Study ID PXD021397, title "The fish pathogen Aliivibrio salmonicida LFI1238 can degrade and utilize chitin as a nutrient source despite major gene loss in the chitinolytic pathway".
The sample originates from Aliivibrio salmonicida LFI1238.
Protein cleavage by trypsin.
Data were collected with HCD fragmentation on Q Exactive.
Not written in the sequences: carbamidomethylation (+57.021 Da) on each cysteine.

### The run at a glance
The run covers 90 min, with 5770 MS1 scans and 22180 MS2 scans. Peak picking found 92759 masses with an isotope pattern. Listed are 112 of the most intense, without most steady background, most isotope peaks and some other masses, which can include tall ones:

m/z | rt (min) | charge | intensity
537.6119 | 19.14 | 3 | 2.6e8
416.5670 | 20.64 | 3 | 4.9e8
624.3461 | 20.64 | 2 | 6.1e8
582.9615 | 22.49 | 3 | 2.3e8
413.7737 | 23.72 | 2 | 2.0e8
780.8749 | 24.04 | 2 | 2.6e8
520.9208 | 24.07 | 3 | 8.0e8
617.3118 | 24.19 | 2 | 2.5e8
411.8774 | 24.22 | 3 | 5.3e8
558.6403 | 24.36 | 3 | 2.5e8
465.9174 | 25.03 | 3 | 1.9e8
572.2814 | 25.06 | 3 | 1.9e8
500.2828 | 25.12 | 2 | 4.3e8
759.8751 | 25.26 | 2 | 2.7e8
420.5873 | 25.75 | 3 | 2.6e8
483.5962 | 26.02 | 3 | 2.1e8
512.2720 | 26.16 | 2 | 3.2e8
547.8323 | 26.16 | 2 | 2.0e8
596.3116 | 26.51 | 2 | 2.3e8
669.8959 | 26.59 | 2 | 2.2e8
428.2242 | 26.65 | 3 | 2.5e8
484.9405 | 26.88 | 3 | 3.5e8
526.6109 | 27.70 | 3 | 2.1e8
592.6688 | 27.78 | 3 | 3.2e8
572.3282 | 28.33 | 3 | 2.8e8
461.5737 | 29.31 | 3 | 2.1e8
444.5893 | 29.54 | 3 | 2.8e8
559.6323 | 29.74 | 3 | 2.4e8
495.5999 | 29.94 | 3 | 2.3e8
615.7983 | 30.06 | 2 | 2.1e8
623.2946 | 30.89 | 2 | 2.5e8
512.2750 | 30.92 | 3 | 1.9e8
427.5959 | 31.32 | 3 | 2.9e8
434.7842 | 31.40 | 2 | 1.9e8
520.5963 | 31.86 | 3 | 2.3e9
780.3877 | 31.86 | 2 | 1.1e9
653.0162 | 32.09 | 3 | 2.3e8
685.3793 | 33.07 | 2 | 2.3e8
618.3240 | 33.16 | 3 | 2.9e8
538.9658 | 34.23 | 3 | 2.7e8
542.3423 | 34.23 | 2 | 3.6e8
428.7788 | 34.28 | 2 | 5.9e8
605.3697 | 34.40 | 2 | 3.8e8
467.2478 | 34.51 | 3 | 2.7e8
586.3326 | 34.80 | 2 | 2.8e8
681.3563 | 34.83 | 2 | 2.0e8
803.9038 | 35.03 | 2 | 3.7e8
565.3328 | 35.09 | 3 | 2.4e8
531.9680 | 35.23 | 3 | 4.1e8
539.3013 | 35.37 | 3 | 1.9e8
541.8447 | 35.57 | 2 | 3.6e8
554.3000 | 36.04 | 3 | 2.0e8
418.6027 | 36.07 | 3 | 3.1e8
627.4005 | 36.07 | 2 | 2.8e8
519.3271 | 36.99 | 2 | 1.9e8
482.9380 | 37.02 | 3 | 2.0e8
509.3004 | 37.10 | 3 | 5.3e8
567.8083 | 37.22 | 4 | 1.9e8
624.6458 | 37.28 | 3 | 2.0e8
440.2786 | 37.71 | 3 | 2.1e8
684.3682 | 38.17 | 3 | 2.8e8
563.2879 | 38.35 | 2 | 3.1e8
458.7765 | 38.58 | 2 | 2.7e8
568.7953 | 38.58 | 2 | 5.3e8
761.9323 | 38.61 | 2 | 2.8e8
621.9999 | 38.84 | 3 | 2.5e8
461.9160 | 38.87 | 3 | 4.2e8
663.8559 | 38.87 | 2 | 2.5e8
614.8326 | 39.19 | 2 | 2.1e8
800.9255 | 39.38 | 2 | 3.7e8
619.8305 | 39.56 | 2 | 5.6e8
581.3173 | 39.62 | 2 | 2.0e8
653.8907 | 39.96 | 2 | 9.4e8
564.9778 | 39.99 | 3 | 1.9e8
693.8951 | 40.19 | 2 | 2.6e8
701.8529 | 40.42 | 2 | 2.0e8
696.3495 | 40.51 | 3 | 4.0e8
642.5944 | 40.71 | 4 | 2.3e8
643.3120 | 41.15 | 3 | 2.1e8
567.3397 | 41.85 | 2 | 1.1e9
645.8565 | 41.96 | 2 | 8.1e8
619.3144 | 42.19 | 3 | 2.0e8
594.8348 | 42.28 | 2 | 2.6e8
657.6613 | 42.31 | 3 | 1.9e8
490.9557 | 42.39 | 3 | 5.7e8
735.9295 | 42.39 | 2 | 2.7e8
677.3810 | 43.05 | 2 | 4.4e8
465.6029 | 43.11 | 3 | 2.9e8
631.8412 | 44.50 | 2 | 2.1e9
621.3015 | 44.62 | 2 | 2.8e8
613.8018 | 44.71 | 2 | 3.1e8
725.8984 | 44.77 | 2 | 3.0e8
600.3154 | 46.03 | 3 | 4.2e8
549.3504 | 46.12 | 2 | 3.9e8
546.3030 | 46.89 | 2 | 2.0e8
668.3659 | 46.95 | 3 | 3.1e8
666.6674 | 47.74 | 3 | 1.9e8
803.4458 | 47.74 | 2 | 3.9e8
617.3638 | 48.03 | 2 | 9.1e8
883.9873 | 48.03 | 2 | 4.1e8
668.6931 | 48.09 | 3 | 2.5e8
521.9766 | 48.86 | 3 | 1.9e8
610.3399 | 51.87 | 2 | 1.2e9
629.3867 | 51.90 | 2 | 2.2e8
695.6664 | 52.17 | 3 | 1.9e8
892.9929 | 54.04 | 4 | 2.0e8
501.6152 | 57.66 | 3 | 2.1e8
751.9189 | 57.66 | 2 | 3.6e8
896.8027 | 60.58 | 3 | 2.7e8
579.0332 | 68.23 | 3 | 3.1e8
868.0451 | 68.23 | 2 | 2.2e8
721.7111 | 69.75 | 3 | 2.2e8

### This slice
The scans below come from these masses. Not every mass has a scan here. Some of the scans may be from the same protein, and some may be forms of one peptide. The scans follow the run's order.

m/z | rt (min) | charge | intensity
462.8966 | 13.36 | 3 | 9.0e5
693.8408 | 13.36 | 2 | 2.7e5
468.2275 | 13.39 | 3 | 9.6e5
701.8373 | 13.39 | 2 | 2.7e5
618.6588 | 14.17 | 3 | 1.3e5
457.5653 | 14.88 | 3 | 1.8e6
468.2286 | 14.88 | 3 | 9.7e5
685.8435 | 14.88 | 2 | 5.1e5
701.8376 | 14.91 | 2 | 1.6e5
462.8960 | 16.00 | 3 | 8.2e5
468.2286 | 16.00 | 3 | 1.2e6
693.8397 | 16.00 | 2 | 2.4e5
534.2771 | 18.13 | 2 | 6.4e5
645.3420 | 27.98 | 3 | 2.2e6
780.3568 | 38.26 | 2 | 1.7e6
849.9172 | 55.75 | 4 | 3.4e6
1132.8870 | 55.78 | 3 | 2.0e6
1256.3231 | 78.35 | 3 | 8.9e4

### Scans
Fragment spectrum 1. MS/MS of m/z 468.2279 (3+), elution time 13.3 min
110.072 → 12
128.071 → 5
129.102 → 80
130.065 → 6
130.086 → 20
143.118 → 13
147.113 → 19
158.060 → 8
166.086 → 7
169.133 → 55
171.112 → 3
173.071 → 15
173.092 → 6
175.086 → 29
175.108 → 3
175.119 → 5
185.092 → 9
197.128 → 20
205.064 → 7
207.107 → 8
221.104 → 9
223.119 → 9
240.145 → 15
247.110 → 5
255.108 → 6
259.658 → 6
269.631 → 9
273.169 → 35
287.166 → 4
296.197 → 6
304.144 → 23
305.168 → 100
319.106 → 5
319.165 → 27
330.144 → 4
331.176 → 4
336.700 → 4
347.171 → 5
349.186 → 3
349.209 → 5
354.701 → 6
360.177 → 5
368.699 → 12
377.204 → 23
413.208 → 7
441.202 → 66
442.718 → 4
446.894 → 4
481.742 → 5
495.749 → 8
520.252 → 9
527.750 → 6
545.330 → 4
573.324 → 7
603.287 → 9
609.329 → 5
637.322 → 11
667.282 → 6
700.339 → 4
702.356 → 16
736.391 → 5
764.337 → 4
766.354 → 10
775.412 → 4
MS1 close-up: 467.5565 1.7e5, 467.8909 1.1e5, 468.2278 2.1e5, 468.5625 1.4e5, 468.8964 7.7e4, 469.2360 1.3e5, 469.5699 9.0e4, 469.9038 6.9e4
Peak assignments:
H immonium	110.072
y1-H2O	129.102
y1-NH3	130.086
y1	147.113
b3 2+	221.104
b2-CH4SO	240.145
b4 2+	269.631
internal PVV	296.197
b2	304.144
b5 2+	319.165
y2-H2O	347.171
b6 2+	368.699
b3-CH4SO	377.204
a3	413.208
b3	441.202
prec-CH4SO 3+	446.894
y8 2+	481.742
b5-CH4SO	573.324
a5	609.329
b5	637.322
y5	667.282
b6	736.391
y6	766.354
Suggested sequence: M[+15.9949]RHPVVMGNW[+31.9898]K (prob. 80%); else M[+15.9949]RHPVVM[+31.9898]GNWK (prob. 10%)
Positional isomers that this scan does not fully resolve.
From: Triosephosphate isomerase (tpiA, B6EPI8)

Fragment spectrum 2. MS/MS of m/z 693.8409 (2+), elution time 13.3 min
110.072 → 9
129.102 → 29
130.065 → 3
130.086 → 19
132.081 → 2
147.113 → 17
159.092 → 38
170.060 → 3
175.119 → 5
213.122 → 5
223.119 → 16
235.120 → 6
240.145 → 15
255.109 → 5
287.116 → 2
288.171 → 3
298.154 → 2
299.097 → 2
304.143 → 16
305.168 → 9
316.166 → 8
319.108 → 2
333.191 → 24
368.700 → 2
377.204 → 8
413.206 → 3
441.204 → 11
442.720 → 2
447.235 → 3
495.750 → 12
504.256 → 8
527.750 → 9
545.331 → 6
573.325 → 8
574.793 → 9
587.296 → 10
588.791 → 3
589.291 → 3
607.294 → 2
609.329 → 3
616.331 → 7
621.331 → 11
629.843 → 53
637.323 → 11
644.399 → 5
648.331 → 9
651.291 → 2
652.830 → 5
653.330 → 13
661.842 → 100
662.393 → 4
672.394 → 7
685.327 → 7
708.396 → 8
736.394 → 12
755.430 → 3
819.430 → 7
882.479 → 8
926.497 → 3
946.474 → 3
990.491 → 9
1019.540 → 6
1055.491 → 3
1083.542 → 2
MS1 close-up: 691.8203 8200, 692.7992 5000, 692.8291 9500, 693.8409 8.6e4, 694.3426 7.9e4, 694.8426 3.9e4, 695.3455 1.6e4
Peak assignments:
H immonium	110.072
y1-H2O	129.102
y1-NH3	130.086
y1	147.113
W immonium	159.092
b2-CH4SO	240.145
b2-NH3	287.116
b2	304.143
y2-NH3	316.166
internal M[+15.9949]GN	319.108
y2	333.191
b6 2+	368.700
b3-CH4SO	377.204
a3	413.206
b3	441.204
y3	447.235
y4	504.256
b9 2+	527.750
b5-CH4SO	573.325
y5-CH4SO	587.296
a5	609.329
b5	637.323
y5	651.291
prec-CH4SO 2+	661.842
b6-CH4SO	672.394
prec-NH3 2+	685.327
a6	708.396
b6	736.394
b7-CH4SO	819.430
y8-CH4SO	882.479
y8	946.474
b9-CH4SO	990.491
y9-CH4SO	1019.540
y9	1083.542
Suggested sequence: M[+15.9949]RHPVVM[+15.9949]GNWK (prob. 99%)
From: Triosephosphate isomerase (tpiA, B6EPI8)

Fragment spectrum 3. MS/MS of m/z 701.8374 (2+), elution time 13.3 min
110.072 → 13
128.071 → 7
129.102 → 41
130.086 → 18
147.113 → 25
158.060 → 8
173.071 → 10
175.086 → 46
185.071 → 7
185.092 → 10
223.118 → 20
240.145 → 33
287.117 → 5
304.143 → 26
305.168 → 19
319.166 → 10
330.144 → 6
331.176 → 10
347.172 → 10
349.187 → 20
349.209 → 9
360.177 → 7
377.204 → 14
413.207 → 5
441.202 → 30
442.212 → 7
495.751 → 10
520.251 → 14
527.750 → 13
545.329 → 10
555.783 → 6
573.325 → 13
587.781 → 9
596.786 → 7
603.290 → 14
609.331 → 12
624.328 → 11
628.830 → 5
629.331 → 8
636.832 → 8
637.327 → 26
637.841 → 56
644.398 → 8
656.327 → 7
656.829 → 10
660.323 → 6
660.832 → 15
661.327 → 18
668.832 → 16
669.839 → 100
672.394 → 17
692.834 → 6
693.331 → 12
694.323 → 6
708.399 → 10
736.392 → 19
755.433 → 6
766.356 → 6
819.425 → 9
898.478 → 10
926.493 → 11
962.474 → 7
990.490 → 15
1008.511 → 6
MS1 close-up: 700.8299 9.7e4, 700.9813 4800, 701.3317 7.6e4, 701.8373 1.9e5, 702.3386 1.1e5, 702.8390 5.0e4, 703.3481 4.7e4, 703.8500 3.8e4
Compared with scan 2, this peptide measures about 15.99 Da heavier. Shared peaks include that scan's b2, b3, b5, b6 and y1. Shifted by that mass: scan 2's y8 to 962.474.
Peak assignments:
H immonium	110.072
y1-H2O	129.102
y1-NH3	130.086
y1	147.113
b2-CH4SO	240.145
b2-NH3	287.117
b2	304.143
b5 2+	319.166
y2-H2O	347.172
b3-CH4SO	377.204
a3	413.207
b3	441.202
b5-CH4SO	573.325
a5	609.331
b5	637.327
prec-CH4SO 2+	669.839
b6-CH4SO	672.394
prec-H2O 2+	692.834
prec-NH3 2+	693.331
a6	708.399
b6	736.392
y6	766.356
y8	962.474
Suggested sequence: M[+15.9949]RHPVVMGNW[+31.9898]K (prob. 80%); else M[+15.9949]RHPVVM[+31.9898]GNWK (prob. 10%)
Positional isomers that this scan does not fully resolve.
From: Triosephosphate isomerase (tpiA, B6EPI8)

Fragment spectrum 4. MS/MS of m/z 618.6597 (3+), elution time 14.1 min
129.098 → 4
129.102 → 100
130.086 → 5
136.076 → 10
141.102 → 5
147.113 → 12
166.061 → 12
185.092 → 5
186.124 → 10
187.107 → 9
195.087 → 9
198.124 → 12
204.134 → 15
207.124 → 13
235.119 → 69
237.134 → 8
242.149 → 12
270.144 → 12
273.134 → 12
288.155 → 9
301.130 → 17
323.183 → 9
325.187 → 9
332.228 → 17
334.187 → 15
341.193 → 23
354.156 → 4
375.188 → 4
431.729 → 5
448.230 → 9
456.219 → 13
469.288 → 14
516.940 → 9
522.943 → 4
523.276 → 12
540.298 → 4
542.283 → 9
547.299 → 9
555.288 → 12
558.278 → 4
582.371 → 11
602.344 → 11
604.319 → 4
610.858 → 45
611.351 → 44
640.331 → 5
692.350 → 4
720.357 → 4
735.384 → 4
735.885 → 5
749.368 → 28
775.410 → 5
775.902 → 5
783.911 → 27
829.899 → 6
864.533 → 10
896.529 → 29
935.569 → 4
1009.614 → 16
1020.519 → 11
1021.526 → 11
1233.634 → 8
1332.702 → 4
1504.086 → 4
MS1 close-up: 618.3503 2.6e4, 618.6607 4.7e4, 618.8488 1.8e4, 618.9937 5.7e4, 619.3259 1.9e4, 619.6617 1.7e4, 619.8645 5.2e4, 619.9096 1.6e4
Peak assignments:
y1-H2O	129.102
y1-NH3	130.086
y1	147.113
y14 3+	522.943
y14-NH3 2+	775.410
y14 2+	783.911
y11	1233.634
y12	1332.702
Suggested sequence: MRHPVVMGNWKLNGSK (prob. 60%)
From: Triosephosphate isomerase (tpiA, B6EPI8), if the peptide is right

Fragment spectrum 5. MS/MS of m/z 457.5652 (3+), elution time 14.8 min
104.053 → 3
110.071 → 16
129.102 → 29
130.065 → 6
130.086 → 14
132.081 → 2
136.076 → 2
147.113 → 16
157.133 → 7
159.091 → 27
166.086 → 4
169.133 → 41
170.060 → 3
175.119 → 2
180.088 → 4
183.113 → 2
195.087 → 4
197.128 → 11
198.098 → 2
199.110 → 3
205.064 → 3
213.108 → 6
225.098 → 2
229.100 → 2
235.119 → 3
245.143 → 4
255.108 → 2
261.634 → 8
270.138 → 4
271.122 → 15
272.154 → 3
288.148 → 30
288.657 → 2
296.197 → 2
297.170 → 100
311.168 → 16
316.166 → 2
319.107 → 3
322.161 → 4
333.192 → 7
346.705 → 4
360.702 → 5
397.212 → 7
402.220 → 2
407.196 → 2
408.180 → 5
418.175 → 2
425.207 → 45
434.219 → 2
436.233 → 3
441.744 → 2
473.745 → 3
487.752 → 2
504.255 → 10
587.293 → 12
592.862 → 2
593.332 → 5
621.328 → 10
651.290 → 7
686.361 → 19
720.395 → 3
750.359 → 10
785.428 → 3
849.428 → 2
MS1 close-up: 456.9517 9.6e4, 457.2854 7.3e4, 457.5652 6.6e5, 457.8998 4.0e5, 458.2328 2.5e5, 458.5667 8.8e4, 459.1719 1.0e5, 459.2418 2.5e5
Compared with scan 2, the neutral mass is about 15.99 Da lighter. Shared peaks include scan 2's y1, y2, y4 and y5. Shifted by that mass, divided by the ion's charge: that scan's b2 to 288.148, b3 to 425.207, b5 to 621.328, b6 to 720.395, b6 2+ to 360.702.
Peak assignments:
M immonium	104.053
H immonium	110.071
y1-H2O	129.102
y1-NH3	130.086
y1	147.113
W immonium	159.091
internal PV-CO	169.133
internal PV	197.128
internal M[+15.9949]G	205.064
b3 2+	213.108
internal HP	235.119
b4 2+	261.634
b2-H2O	270.138
b2-NH3	271.122
b2	288.148
internal PVV	296.197
b5 2+	311.168
y2-NH3	316.166
internal M[+15.9949]GN	319.107
y2	333.192
b6 2+	360.702
a3	397.212
b3-H2O	407.196
b3-NH3	408.180
internal VM[+15.9949]GN	418.175
b3	425.207
b7 2+	434.219
prec-CH4SO 3+	436.233
y8-CH4SO 2+	441.744
y8 2+	473.745
y4	504.255
y5-CH4SO	587.293
a5	593.332
b5	621.328
y5	651.290
y6-CH4SO	686.361
b6	720.395
y6	750.359
y7-CH4SO	785.428
y7	849.428
Suggested sequence: MRHPVVM[+15.9949]GNWK (prob. 99%)
From: Triosephosphate isomerase (tpiA, B6EPI8)

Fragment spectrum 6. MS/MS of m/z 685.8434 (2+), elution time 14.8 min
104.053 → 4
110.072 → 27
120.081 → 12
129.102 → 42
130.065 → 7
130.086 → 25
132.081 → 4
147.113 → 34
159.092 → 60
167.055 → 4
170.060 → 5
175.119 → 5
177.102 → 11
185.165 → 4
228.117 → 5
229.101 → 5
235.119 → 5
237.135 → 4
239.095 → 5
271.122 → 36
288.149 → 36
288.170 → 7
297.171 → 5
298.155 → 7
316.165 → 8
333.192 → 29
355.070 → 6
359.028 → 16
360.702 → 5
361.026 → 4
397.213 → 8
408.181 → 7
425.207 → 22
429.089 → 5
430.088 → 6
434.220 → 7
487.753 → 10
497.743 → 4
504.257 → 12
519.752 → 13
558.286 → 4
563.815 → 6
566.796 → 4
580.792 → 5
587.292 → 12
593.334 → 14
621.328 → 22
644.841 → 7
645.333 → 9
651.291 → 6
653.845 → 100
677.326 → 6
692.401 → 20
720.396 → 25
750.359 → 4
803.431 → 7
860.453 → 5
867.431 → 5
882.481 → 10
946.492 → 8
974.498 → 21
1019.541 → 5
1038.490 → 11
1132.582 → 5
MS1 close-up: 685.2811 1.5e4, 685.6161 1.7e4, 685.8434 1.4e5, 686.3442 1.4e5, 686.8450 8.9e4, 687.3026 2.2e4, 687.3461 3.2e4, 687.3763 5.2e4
Same neutral mass as scan 5, in a different charge state and at about the same time. Recurring here: scan 5's b6, b6 2+, b7 2+, y1, y2, y4, y5 and y6.
Peak assignments:
M immonium	104.053
H immonium	110.072
y1-H2O	129.102
y1-NH3	130.086
y1	147.113
W immonium	159.092
internal HP	235.119
b2-NH3	271.122
b2	288.149
y2-NH3	316.165
y2	333.192
b6 2+	360.702
a3	397.213
b3-NH3	408.181
b3	425.207
b7 2+	434.220
y4	504.257
b9 2+	519.752
y5-CH4SO	587.292
a5	593.334
b5	621.328
y5	651.291
prec-CH4SO 2+	653.845
prec-NH3 2+	677.326
a6	692.401
b6	720.396
y6	750.359
b7-CH4SO	803.431
b8-CH4SO	860.453
b7	867.431
y8-CH4SO	882.481
b9-CH4SO	974.498
y9-CH4SO	1019.541
b9	1038.490
Suggested sequence: MRHPVVM[+15.9949]GNWK (prob. 99%)
From: Triosephosphate isomerase (tpiA, B6EPI8)

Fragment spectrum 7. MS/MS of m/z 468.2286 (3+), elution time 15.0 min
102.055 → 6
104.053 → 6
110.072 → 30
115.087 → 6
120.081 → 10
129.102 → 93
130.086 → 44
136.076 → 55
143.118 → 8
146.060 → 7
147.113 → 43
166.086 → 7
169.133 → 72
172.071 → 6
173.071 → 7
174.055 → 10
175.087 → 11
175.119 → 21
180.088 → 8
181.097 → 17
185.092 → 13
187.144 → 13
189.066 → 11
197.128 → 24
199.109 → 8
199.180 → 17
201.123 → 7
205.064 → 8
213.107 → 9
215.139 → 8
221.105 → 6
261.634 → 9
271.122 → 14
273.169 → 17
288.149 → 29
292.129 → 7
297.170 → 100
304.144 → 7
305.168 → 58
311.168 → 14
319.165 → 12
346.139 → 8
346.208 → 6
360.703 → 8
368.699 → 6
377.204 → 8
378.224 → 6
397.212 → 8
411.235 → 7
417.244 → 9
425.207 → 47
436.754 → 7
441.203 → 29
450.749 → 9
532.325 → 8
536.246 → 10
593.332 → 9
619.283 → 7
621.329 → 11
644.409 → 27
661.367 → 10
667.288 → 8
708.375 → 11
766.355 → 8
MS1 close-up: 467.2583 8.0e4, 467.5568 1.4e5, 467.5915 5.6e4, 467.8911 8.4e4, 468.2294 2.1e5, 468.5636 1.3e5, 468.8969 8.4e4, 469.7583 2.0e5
Compared with scan 5, this peptide measures about 31.99 Da heavier. Recurring here: scan 5's b2, b3, b3 2+, b4 2+, b5, b5 2+, b6 2+ and y1. Shifted by that mass: scan 5's y4 to 536.246.
Peak assignments:
M immonium	104.053
H immonium	110.072
y1-H2O	129.102
y1-NH3	130.086
y1	147.113
b3 2+	213.107
b4 2+	261.634
b2-NH3	271.122
b2	288.149
b5 2+	311.168
b6 2+	360.703
a3	397.212
b3	425.207
y4	536.246
a5	593.332
y5-CH4SO	619.283
b5	621.329
Suggested sequence: MRHPVVM[+15.9949]GNW[+31.9898]K (prob. 85%)
From: Triosephosphate isomerase (tpiA, B6EPI8)

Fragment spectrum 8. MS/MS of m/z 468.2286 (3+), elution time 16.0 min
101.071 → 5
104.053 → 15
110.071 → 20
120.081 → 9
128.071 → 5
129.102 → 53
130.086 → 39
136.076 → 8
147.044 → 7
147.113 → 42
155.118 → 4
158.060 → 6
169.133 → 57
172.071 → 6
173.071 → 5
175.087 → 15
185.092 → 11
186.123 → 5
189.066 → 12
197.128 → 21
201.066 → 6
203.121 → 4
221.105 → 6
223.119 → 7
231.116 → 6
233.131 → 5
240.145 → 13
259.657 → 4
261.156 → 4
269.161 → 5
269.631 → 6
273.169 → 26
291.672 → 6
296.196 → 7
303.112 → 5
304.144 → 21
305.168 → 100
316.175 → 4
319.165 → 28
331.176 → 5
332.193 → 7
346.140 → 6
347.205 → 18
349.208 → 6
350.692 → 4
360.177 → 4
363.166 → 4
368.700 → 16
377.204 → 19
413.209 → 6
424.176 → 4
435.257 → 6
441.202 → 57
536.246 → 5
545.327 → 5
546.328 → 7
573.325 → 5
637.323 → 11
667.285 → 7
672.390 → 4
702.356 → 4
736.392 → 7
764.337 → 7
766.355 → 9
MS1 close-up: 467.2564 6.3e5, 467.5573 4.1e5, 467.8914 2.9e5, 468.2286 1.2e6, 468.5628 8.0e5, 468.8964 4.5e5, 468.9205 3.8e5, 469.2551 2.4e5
Compared with scan 2, this peptide measures about 16.00 Da heavier. The peaks in common include scan 2's b2, b3, b5, b6, b6 2+ and y1. Moved by the same mass: that scan's y5 to 667.285.
Peak assignments:
M immonium	104.053
H immonium	110.071
y1-H2O	129.102
y1-NH3	130.086
y1	147.113
b3 2+	221.105
b2-CH4SO	240.145
b4 2+	269.631
internal PVV	296.196
internal MGN	303.112
b2	304.144
b5 2+	319.165
b6 2+	368.700
b3-CH4SO	377.204
a3	413.209
b3-NH3	424.176
b3	441.202
y4	536.246
b5-CH4SO	573.325
b5	637.323
y5	667.285
b6-CH4SO	672.390
b6	736.392
y6	766.355
Suggested sequence: M[+15.9949]RHPVVMGNW[+31.9898]K (prob. 80%)
From: Triosephosphate isomerase (tpiA, B6EPI8), if the peptide is right

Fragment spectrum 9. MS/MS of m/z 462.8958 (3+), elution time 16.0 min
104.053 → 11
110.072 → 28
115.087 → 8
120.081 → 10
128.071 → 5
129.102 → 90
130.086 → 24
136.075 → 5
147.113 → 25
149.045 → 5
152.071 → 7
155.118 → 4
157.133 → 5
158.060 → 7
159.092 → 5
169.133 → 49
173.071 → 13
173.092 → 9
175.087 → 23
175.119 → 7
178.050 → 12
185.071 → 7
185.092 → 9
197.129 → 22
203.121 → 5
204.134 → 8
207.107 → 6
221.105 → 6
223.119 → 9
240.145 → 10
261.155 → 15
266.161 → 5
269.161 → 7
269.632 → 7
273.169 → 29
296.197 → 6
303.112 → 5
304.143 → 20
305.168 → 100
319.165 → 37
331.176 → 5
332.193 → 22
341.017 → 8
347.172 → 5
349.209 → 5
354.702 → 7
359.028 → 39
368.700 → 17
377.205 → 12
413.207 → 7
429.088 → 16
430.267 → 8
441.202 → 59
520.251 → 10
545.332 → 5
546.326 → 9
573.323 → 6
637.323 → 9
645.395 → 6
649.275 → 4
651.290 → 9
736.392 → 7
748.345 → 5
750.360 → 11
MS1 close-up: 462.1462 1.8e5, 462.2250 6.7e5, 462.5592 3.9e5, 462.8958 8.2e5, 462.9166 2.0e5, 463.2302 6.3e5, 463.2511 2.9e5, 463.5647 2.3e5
Same neutral mass as scan 2, at another charge, but 3 min later. Recurring here: scan 2's b2, b3, b5, b6, b6 2+, y1 and y5.
Peak assignments:
M immonium	104.053
H immonium	110.072
y1-H2O	129.102
y1-NH3	130.086
y1	147.113
W immonium	159.092
b3 2+	221.105
b2-CH4SO	240.145
b4 2+	269.632
internal PVV	296.197
b2	304.143
b5 2+	319.165
b6 2+	368.700
b3-CH4SO	377.205
a3	413.207
b3	441.202
b5-CH4SO	573.323
b5	637.323
y5	651.290
b6	736.392
y6	750.360
Suggested sequence: M[+15.9949]RHPVVM[+15.9949]GNWK (prob. 95%)
From: Triosephosphate isomerase (tpiA, B6EPI8)

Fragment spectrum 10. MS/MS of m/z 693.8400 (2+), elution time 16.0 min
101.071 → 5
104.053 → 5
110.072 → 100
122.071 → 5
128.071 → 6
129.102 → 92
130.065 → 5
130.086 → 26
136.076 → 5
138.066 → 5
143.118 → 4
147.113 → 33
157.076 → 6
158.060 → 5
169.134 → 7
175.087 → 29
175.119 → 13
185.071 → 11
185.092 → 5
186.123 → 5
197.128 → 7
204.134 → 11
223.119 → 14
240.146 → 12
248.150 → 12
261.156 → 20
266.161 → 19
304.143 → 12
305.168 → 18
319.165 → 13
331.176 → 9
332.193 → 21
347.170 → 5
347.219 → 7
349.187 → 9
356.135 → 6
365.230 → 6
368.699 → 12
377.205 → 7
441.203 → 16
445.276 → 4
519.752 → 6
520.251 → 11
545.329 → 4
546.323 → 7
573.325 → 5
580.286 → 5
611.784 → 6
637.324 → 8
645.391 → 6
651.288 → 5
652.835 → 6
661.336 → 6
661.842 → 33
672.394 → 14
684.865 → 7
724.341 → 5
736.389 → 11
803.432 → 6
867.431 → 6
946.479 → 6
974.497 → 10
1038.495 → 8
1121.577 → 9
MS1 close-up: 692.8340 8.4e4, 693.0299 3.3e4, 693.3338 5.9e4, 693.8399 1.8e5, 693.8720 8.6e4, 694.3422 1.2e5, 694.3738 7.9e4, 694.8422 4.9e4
The same neutral mass as scan 9, at another charge and at about the same time. A modification may sit on another residue here, which would move the fragments between the two sites. Recurring here: that scan's b2, b3, b5, b5 2+, b6, b6 2+, y1 and y5.
Peak assignments:
M immonium	104.053
H immonium	110.072
y1-H2O	129.102
y1-NH3	130.086
y1	147.113
b2-CH4SO	240.146
b2	304.143
b5 2+	319.165
y2-H2O	331.176
y2	349.187
b6 2+	368.699
b3-CH4SO	377.205
b3	441.203
b9 2+	519.752
y4	520.251
b5-CH4SO	573.325
b10-H2O 2+	611.784
b5	637.324
y5	651.288
prec-CH4SO 2+	661.842
b6-CH4SO	672.394
b6	736.389
b7-CH4SO	803.432
b7	867.431
y8	946.479
b9-CH4SO	974.497
b9	1038.495
Suggested sequence: M[+15.9949]RHPVVMGNW[+15.9949]K (prob. 98%)
From: Triosephosphate isomerase (tpiA, B6EPI8)

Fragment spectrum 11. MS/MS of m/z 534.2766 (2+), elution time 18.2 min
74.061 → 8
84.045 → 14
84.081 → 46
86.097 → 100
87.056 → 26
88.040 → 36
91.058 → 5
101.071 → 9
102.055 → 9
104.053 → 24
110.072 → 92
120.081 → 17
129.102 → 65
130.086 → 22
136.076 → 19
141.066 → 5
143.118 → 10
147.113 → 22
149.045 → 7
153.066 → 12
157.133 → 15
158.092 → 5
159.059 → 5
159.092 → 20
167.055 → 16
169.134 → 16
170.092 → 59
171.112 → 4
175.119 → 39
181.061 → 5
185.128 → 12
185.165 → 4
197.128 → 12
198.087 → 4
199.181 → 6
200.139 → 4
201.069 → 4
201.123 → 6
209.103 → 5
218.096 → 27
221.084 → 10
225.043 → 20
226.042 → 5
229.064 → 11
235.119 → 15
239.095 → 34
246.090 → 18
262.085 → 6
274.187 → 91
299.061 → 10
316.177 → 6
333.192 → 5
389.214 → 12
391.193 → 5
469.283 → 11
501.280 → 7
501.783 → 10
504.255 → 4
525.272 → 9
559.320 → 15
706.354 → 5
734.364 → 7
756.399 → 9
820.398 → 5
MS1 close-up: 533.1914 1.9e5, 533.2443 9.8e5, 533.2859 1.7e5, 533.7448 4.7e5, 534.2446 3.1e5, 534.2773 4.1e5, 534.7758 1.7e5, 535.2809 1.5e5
Compared with scan 6, the neutral mass is about 303.13 Da lighter. Recurring here: that scan's y1, y2 and y4.
Peak assignments:
K-NH3 immonium	84.081
N immonium	87.056
M immonium	104.053
H immonium	110.072
y1-H2O	129.102
y1-NH3	130.086
y1	147.113
W immonium	159.092
b2	235.119
b3-H2O	316.177
y2	333.192
y4	504.255
prec-H2O 2+	525.272
y6	734.364
Suggested sequence: HPVVMGNWK (prob. 99%)
From: Triosephosphate isomerase (tpiA, B6EPI8)
Looks chimeric with: NMNM[+15.9949]GIDVR/2 at m/z 533.24, with y1 175.119, b2 246.090, y2 274.187, y3 389.214, y5 559.320, y6 706.354, y7 820.398

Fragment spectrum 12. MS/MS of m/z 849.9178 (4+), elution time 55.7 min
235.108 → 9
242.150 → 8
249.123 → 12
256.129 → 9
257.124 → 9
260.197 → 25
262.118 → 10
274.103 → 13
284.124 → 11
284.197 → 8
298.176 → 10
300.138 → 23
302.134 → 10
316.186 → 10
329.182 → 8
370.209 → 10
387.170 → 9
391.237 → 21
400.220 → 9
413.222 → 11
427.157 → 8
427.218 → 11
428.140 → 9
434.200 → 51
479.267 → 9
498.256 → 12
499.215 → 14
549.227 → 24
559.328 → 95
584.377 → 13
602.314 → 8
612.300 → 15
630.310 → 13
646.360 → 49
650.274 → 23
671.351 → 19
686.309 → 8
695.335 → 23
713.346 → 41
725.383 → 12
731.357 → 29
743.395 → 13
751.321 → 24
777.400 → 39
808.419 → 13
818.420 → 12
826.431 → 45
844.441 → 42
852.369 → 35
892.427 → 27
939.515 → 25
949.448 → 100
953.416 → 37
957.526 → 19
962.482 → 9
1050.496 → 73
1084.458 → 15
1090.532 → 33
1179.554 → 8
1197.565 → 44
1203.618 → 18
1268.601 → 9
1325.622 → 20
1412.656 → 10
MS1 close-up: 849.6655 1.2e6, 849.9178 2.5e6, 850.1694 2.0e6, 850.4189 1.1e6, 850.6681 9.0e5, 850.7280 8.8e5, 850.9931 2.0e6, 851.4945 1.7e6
Peak assignments:
internal LGA	242.150
internal FT	249.123
internal SPA	256.129
internal GAQ	257.124
y2	260.197
internal TGD	274.103
internal TEA-H2O	284.124
internal ILG	284.197
b3-H2O	298.176
internal PAM	300.138
internal TEA	302.134
b3	316.186
internal GSAI	329.182
internal LGAQ	370.209
internal MSPA	387.170
y3	391.237
internal PAML	413.222
b4-H2O	427.218
b5-H2O	498.256
y5	559.328
y6	646.360
b8-H2O	713.346
b8	731.357
y7	777.400
b9-H2O	826.431
b9	844.441
y8	892.427
b10-H2O	939.515
y9	949.448
b10	957.526
y10	1050.496
y11-H2O	1179.554
y11	1197.565
y12	1268.601
y13	1325.622
y14	1412.656
Suggested sequence: TLTEAGSAIILGAQNSDLNNSGAFTGDMSPAMLK as its M+1 isotope (prob. 85%)
From: Triosephosphate isomerase (tpiA, B6EPI8)

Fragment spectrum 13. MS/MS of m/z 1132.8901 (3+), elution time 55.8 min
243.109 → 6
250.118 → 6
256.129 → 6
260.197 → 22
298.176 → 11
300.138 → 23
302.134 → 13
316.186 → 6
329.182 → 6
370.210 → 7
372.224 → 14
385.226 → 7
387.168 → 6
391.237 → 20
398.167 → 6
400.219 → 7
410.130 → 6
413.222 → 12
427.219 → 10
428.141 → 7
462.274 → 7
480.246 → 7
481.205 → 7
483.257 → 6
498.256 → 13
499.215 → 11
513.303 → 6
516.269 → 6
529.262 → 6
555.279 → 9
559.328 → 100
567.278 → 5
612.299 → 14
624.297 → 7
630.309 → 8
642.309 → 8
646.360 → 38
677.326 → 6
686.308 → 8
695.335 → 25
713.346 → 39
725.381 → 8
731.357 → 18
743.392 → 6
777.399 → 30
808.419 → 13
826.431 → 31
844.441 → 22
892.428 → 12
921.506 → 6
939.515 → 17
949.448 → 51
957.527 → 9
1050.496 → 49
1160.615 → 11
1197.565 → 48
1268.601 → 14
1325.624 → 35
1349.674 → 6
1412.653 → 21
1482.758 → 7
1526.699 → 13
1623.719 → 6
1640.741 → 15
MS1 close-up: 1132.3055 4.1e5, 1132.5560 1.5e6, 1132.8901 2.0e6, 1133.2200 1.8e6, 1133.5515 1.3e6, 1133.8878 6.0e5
Peak assignments:
internal QN	243.109
internal SPA	256.129
y2	260.197
b3-H2O	298.176
internal PAM	300.138
internal TEA	302.134
b3	316.186
internal GSAI	329.182
internal LGAQ	370.210
internal MSPA	387.168
y3	391.237
internal PAML	413.222
b4-H2O	427.219
y4	462.274
b5-H2O	498.256
b5	516.269
b6-H2O	555.279
y5	559.328
b7-H2O	642.309
y6	646.360
b8-H2O	713.346
b8	731.357
y7	777.399
b9-H2O	826.431
b9	844.441
y8	892.428
b10-H2O	939.515
y9	949.448
b10	957.527
y10	1050.496
y11	1197.565
y12	1268.601
y13	1325.624
y14	1412.653
y15	1526.699
y16-NH3	1623.719
y16	1640.741
Suggested sequence: TLTEAGSAIILGAQNSDLNNSGAFTGDMSPAMLK as its M+1 isotope (prob. 95%)
From: Triosephosphate isomerase (tpiA, B6EPI8)

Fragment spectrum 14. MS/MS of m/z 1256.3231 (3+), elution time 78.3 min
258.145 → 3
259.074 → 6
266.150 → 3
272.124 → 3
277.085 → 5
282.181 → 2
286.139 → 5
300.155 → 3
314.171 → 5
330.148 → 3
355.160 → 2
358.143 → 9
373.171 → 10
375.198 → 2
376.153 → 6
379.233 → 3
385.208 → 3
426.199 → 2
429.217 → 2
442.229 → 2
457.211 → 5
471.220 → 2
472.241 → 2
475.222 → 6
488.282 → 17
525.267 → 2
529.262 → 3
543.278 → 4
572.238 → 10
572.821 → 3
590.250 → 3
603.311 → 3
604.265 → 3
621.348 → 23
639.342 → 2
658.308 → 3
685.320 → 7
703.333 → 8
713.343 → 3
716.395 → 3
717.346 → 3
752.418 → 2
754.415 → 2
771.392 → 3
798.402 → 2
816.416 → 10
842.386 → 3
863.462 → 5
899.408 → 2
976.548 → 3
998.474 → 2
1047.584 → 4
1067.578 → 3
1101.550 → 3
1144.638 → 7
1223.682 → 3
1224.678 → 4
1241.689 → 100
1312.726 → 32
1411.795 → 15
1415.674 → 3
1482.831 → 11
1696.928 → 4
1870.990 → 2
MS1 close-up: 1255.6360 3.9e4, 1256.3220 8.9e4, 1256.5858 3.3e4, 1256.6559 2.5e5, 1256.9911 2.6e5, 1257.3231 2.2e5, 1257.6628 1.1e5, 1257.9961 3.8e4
Peak assignments:
internal GVT	258.145
b2-H2O	259.074
internal APP	266.150
internal GVD	272.124
b2	277.085
internal PAL	282.181
internal LN[+0.9840]G	286.139
internal LEG	300.155
internal VVD	314.171
b3-H2O	358.143
internal TGVD	373.171
y3	375.198
b3	376.153
internal PPAL	379.233
internal VDVA	385.208
b4-H2O	457.211
b4	475.222
y4	488.282
b5-H2O	572.238
y10 2+	572.821
b5	590.250
y5	603.311
y11 2+	621.348
b6-H2O	685.320
b6	703.333
y6	716.395
b7-CH4SO	752.418
b7-H2O	798.402
b7	816.416
y7	863.462
y8	976.548
y9	1047.584
b10	1101.550
y10	1144.638
y11-H2O	1223.682
y11-H2O isotope	1224.678
y11	1241.689
y12	1312.726
y13	1411.795
b13	1415.674
y14	1482.831
y16	1696.928
Suggested sequence: EM[+15.9949]VVDLLN[+0.9840]GLNAELEGVTGVDVAVAPPALFIDLAER (prob. 90%)
From: Triosephosphate isomerase (tpiA, B6EPI8)

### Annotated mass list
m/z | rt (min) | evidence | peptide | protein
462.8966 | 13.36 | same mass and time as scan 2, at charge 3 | M[+15.9949]RHPVVM[+15.9949]GNWK | tpiA
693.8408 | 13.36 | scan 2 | M[+15.9949]RHPVVM[+15.9949]GNWK | tpiA
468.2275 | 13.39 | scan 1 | M[+15.9949]RHPVVMGNW[+31.9898]K (site uncertain) | tpiA
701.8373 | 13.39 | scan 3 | M[+15.9949]RHPVVMGNW[+31.9898]K (site uncertain) | tpiA
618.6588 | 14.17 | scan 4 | MRHPVVMGNWKLNGSK (uncertain) | tpiA, if the peptide is right
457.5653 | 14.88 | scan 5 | MRHPVVM[+15.9949]GNWK | tpiA
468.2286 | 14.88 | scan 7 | MRHPVVM[+15.9949]GNW[+31.9898]K | tpiA
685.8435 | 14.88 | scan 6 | MRHPVVM[+15.9949]GNWK | tpiA
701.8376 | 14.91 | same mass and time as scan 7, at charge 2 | MRHPVVM[+15.9949]GNW[+31.9898]K | tpiA
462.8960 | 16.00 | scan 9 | M[+15.9949]RHPVVM[+15.9949]GNWK | tpiA
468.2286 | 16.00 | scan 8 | M[+15.9949]RHPVVMGNW[+31.9898]K (uncertain) | tpiA, if the peptide is right
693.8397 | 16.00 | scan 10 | M[+15.9949]RHPVVMGNW[+15.9949]K | tpiA
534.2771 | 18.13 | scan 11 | HPVVMGNWK | tpiA
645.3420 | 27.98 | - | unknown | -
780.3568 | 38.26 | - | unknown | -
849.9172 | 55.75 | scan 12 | TLTEAGSAIILGAQNSDLNNSGAFTGDMSPAMLK as its M+1 isotope | tpiA
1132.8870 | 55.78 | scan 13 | TLTEAGSAIILGAQNSDLNNSGAFTGDMSPAMLK as its M+1 isotope | tpiA
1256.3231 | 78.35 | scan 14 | EM[+15.9949]VVDLLN[+0.9840]GLNAELEGVTGVDVAVAPPALFIDLAER | tpiA

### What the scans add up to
- Scans 1, 2, 3, 5, 6, 7, 9, 10, 11, 12, 13 and 14: 4 peptides of Triosephosphate isomerase (tpiA, B6EPI8). These scans cover residues 1-11 and 17-86 of its 256 residues. Scans 4 and 8 may belong here too.